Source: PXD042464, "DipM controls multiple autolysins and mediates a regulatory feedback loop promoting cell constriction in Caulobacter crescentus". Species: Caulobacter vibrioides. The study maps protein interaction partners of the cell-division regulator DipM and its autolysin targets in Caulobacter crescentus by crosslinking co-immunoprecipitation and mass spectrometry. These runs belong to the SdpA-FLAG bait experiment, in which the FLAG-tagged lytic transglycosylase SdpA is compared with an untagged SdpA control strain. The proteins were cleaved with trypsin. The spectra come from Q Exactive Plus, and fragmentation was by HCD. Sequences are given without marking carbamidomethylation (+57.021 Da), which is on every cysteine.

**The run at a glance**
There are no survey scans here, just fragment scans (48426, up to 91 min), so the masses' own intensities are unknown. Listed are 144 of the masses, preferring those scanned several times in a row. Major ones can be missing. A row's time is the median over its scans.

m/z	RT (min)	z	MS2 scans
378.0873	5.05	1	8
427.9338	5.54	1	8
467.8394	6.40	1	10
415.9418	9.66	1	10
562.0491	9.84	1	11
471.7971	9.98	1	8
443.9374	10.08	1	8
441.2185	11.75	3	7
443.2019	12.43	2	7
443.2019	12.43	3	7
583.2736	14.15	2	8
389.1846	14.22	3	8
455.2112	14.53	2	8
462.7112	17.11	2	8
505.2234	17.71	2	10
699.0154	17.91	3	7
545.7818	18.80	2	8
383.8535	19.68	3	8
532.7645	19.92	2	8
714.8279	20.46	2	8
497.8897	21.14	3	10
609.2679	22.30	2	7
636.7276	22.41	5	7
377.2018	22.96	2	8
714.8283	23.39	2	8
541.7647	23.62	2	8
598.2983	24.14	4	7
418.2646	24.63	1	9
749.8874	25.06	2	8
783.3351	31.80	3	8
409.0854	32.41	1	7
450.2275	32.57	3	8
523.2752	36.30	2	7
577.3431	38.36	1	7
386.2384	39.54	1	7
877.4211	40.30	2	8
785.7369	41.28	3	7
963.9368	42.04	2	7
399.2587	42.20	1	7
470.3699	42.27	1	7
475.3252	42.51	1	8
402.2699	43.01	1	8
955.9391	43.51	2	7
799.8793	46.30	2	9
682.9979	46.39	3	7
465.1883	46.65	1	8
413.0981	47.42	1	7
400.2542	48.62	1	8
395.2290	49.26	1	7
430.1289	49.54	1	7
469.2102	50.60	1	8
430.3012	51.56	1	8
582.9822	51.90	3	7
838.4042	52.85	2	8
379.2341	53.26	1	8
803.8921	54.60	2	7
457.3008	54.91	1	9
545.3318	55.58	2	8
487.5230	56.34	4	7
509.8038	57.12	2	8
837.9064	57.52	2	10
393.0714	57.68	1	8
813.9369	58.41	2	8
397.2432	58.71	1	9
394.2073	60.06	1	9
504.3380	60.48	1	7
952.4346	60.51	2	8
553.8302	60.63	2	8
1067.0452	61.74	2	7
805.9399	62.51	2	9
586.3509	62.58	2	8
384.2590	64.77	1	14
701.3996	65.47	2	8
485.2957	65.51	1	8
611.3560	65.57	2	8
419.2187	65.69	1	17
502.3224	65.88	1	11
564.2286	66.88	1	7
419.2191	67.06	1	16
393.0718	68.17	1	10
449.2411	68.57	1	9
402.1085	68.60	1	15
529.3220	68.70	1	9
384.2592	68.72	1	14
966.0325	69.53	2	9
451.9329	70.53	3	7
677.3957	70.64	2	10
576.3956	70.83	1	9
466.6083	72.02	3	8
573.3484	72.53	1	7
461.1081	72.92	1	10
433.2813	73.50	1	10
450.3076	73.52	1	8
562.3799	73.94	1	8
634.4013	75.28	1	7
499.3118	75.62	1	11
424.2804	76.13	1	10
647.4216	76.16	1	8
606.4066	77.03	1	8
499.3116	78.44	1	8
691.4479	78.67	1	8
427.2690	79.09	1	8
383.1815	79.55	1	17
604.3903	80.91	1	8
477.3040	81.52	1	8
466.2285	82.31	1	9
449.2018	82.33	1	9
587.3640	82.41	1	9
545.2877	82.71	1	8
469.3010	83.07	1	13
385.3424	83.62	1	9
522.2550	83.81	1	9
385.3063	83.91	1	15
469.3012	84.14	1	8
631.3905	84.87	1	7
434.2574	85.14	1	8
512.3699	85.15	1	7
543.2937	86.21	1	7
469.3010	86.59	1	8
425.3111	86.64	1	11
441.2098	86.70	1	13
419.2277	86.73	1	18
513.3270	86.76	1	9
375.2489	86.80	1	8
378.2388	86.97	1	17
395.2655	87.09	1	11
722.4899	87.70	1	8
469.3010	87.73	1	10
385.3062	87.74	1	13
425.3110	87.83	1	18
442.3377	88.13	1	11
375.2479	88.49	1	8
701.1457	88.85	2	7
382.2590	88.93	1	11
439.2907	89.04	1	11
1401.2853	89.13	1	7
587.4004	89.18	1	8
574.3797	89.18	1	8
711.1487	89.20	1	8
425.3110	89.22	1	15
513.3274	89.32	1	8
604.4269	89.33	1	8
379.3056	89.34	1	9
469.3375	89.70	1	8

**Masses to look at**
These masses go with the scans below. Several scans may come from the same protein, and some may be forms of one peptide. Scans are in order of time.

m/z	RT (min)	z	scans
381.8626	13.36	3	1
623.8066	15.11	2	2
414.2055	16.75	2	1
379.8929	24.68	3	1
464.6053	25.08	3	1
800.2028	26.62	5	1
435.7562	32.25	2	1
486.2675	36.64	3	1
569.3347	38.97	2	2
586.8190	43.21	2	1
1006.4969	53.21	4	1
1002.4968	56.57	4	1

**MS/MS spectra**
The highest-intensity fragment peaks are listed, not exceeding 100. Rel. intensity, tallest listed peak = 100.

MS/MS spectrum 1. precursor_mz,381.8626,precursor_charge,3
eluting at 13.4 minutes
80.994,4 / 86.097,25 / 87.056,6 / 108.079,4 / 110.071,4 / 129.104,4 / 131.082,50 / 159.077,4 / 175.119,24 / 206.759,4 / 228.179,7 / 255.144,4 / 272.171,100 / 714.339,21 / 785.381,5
Assignment: SAIRDDVDPR (confidence 0.90)
Protein: LptC-related lipopolysaccharide assembly protein (CCNA_03716, A0A0H3CE40)
Annotation:
y1 175.119
y2 272.171
b2 159.077
y2-NH3 255.144
a2 131.082
imm. L/I 86.097

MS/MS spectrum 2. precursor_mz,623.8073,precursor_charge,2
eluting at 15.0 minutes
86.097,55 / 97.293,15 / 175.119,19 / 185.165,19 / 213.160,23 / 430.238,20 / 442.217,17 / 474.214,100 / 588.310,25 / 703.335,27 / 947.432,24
Assignment: VISPM(+15.99)DGTPASR (confidence 0.99)
Protein: Carboxy-terminal processing protease (CCNA_03548, A0A0H3CF90)
Annotation:
y1 175.119
y4 430.238
y6 588.310
y7 703.335
y9 947.432
y9(2+) 474.214
b2 213.160
y9-CH4SO(2+) 442.217
a2 185.165
imm. L/I 86.097

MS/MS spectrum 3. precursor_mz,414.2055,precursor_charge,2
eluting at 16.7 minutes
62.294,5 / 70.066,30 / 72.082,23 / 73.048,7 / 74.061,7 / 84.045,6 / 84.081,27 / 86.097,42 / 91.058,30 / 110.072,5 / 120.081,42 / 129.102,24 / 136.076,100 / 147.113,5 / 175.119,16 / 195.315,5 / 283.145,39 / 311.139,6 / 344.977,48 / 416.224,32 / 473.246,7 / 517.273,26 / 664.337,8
Assignment: YFTPSGR (confidence 0.99)
Protein: Carboxy-terminal processing protease (CCNA_03548, A0A0H3CF90)
Annotation:
y1 175.119
y4 416.224
y5 517.273
y6 664.337
b2 311.139
a2 283.145
imm. P 70.066
imm. T 74.061
imm. F 120.081
imm. Y 136.076

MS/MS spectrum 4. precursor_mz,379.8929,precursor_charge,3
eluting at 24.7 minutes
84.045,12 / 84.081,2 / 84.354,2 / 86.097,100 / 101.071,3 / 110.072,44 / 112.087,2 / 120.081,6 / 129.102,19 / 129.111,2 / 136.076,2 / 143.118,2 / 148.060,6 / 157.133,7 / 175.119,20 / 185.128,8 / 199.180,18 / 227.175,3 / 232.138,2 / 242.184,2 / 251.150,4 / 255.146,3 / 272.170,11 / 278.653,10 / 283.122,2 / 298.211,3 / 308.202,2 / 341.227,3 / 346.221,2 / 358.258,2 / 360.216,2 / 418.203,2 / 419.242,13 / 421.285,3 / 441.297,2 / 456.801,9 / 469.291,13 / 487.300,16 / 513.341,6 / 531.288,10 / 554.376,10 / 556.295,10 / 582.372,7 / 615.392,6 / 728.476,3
Assignment: LALTPLEPQR (confidence 0.70)
Protein: Bactofilin B BacB (bacB, A0A0H3CDZ6), if the peptide is right
Annotation:
y1 175.119
b2 185.128
b3 298.211
a2 157.133
imm. E-H2O 84.045
imm. L/I 86.097
imm. Q 101.071
imm. R-NH3 112.087

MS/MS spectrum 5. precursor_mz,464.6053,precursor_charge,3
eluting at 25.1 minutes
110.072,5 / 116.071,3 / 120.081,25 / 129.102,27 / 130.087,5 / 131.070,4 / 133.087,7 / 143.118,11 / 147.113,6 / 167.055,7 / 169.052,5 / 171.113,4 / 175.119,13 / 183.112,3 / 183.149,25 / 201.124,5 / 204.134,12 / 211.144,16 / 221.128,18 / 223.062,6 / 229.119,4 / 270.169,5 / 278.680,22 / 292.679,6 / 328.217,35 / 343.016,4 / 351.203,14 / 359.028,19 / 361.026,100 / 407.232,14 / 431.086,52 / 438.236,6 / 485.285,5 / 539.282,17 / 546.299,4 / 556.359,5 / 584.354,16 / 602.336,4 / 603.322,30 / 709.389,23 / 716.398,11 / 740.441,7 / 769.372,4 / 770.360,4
Assignment: KRAEVVGLTSFGK (confidence 0.99)
Protein: Carboxy-terminal processing protease (CCNA_03548, A0A0H3CF90)
Annotation:
y1 147.113
y2 204.134
y3 351.203
y4 438.236
y5 539.282
y7 709.389
b4 485.285
b5 584.354
b5(2+) 292.679
b7 740.441
y1-H2O 129.102
y1-NH3 130.087
a5 556.359
imm. F 120.081

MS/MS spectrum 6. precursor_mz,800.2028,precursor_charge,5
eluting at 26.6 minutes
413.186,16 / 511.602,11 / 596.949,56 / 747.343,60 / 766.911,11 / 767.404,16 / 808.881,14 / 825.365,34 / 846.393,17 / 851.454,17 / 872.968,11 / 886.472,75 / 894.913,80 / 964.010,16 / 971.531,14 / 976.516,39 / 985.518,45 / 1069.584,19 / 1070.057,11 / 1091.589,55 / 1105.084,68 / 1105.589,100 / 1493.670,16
Assignment: FRRPAPTPQPGQQAPAAPTPAAPPTPPSASQTPYNHSAH (confidence 0.60)
Protein: Bactofilin B BacB (bacB, A0A0H3CDZ6), if the peptide is right
Annotation:
y7 825.365
y7(2+) 413.186
y14 1493.670
y14(2+) 747.343
y16(2+) 846.393
y17(2+) 894.913
y17(3+) 596.949
b14(2+) 766.911
b14(3+) 511.602
b17(2+) 886.472
b19(2+) 985.518
b22(2+) 1105.084
b19-H2O(2+) 976.516
b22(2+)+i 1105.589

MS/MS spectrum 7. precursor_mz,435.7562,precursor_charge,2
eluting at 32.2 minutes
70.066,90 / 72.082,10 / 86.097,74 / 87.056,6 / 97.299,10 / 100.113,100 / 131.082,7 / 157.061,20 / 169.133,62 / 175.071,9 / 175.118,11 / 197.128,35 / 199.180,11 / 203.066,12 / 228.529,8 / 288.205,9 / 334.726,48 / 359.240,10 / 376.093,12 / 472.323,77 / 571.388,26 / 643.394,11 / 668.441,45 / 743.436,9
Assignment: SDPVLALR (confidence 0.99)
Protein: Lipoprotein-releasing system ATP-binding protein LolD 2 (lolD2, Q9A6Z7)
Annotation:
y1 175.118
y2 288.205
y3 359.240
y4 472.323
y5 571.388
y6 668.441
y6(2+) 334.726
b2 203.066
a2 175.071
internal PV-CO 169.133
internal PV 197.128
imm. P 70.066
imm. V 72.082
imm. L/I 86.097

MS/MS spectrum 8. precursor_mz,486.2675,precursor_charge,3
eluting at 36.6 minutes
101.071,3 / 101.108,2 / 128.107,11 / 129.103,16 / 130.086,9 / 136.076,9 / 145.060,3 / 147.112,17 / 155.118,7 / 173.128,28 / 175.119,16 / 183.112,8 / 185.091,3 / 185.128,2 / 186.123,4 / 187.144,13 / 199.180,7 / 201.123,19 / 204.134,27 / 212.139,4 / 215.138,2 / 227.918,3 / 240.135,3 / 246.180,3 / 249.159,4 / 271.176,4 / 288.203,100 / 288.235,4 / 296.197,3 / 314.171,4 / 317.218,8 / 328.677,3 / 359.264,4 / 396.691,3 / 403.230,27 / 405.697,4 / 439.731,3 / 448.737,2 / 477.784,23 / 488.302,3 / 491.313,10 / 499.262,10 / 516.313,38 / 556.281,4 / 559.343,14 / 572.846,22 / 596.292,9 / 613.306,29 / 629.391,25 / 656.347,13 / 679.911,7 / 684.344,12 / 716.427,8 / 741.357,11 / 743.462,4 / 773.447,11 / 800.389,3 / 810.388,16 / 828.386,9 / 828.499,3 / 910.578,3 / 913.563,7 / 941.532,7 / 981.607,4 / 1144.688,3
Assignment: QRVDGGAGSLLDLR (confidence 0.99)
Protein: Outer membrane efflux protein (CCNA_00849, A0A0H3C7Y7)
Annotation:
y1 175.119
y2 288.203
y3 403.230
y4 516.313
y5 629.391
y6 716.427
y7 773.447
b4 499.262
b5 556.281
b6 613.306
b7 684.344
b8 741.357
b9 828.386
y2-NH3 271.176
y13-NH3(2+) 656.347
b9-H2O 810.388
b9-H2O(2+) 405.697
a1 101.071
internal GS 145.060
internal SL-CO 173.128
internal SL-H2O 183.112
internal SL 201.123

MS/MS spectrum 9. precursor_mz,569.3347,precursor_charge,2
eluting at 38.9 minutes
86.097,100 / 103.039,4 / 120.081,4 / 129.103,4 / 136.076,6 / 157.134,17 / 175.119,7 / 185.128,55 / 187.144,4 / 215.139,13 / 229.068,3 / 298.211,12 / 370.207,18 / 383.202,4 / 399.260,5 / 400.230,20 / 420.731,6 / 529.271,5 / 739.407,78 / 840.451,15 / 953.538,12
Assignment: LALTPLEPQR (confidence 0.99)
Protein: Bactofilin B BacB (bacB, A0A0H3CDZ6)
Annotation:
y1 175.119
y3 400.230
y4 529.271
y6 739.407
y6(2+) 370.207
y7 840.451
y7(2+) 420.731
y8 953.538
b2 185.128
b3 298.211
b4 399.260
y3-NH3 383.202
a2 157.134
internal LT-CO 187.144
internal LT 215.139
imm. L/I 86.097

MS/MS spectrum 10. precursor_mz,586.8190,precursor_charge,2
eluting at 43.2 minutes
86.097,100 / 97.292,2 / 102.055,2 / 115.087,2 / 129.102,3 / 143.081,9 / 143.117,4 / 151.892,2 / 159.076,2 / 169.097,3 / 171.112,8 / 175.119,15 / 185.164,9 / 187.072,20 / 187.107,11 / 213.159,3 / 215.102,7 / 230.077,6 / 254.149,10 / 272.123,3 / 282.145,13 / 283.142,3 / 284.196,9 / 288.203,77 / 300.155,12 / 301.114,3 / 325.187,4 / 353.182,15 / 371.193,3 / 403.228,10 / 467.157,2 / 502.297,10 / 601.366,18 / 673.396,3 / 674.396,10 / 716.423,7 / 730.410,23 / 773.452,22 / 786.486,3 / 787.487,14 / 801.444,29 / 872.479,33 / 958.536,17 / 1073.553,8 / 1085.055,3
Against scan 8, the neutral mass is about 284.16 Da lighter. The peaks in common include scan 8's y1, y2, y3, y6 and y7. Shifted by that mass: that scan's b4 to 215.102 (b2 here), b5 to 272.123 (b3 here).
Assignment: VDGGAGSLLDLR (confidence 0.95)
Protein: Outer membrane efflux protein (CCNA_00849, A0A0H3C7Y7)
Annotation:
y1 175.119
y2 288.203
y3 403.228
y6 716.423
y7 773.452
y10 958.536
y11 1073.553
b2 215.102
b3 272.123
a2 187.107
internal DGG 230.077
internal DGGA 301.114
imm. L/I 86.097
Probable co-eluting peptide: EGIAAEVVDLR (2+), giving b2 187.072, b3 300.155, b4 371.193, y4 502.297, y5 601.366, y6 730.410, y7 801.444, y8 872.479

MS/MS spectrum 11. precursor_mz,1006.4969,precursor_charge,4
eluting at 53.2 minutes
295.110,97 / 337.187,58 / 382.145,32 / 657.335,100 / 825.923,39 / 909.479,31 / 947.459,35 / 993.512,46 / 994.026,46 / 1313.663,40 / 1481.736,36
Assignment: M(+15.99)FSPFAYVRPEDAAAAPAEPAPAPAPAPPSDDSLADLKR (confidence 0.60)
Protein: Methyl-accepting chemotaxis protein (CCNA_00543, A0A0H3C4X3), if the peptide is right
Annotation:
y12 1313.663
y12(2+) 657.335
y20(2+) 993.512
b2 295.110
b3 382.145
internal PAPA 337.187

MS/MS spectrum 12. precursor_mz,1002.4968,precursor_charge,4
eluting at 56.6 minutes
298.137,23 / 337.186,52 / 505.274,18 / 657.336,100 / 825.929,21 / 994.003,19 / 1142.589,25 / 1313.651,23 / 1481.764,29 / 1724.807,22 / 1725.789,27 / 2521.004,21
Assignment: MFSPFAYVRPEDAAAAPAEPAPAPAPAPPSDDSLADLKR (confidence 0.60)
Protein: Methyl-accepting chemotaxis protein (CCNA_00543, A0A0H3C4X3), if the peptide is right
Annotation:
y12 1313.651
y12(2+) 657.336
y14 1481.764
b16 1724.807
internal PAE 298.137
internal PAPA 337.186
internal PAPAPA 505.274

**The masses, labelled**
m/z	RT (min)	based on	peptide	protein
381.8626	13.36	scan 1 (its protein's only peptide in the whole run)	SAIRDDVDPR	LptC-related lipopolysaccharide assembly protein (A0A0H3CE40) (rests on one peptide)
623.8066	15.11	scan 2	VISPM(+15.99)DGTPASR	Carboxy-terminal processing protease (A0A0H3CF90)
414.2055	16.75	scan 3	YFTPSGR	Carboxy-terminal processing protease (A0A0H3CF90)
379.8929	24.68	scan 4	LALTPLEPQR (uncertain)	bacB, if the peptide is right
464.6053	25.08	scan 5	KRAEVVGLTSFGK	Carboxy-terminal processing protease (A0A0H3CF90)
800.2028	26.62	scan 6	FRRPAPTPQPGQQAPAAPTPAAPPTPPSASQTPYNHSAH (uncertain)	bacB, if the peptide is right
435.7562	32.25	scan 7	SDPVLALR	lolD2
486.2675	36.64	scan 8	QRVDGGAGSLLDLR	Outer membrane efflux protein (A0A0H3C7Y7)
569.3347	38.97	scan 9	LALTPLEPQR	bacB
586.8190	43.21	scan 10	VDGGAGSLLDLR	Outer membrane efflux protein (A0A0H3C7Y7)
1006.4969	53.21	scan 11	M(+15.99)FSPFAYVRPEDAAAAPAEPAPAPAPAPPSDDSLADLKR (uncertain)	Methyl-accepting chemotaxis protein (A0A0H3C4X3), if the peptide is right
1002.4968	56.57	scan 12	MFSPFAYVRPEDAAAAPAEPAPAPAPAPPSDDSLADLKR (uncertain)	Methyl-accepting chemotaxis protein (A0A0H3C4X3), if the peptide is right

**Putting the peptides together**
- Scans 2, 3 and 5: 3 peptides of Carboxy-terminal processing protease (CCNA_03548, A0A0H3CF90). These scans cover residues 114-125, 307-319 and 343-349 of its 464 residues.
- Scans 8 and 10: 2 peptides of Outer membrane efflux protein (CCNA_00849, A0A0H3C7Y7). These scans cover residues 207-220 of its 467 residues.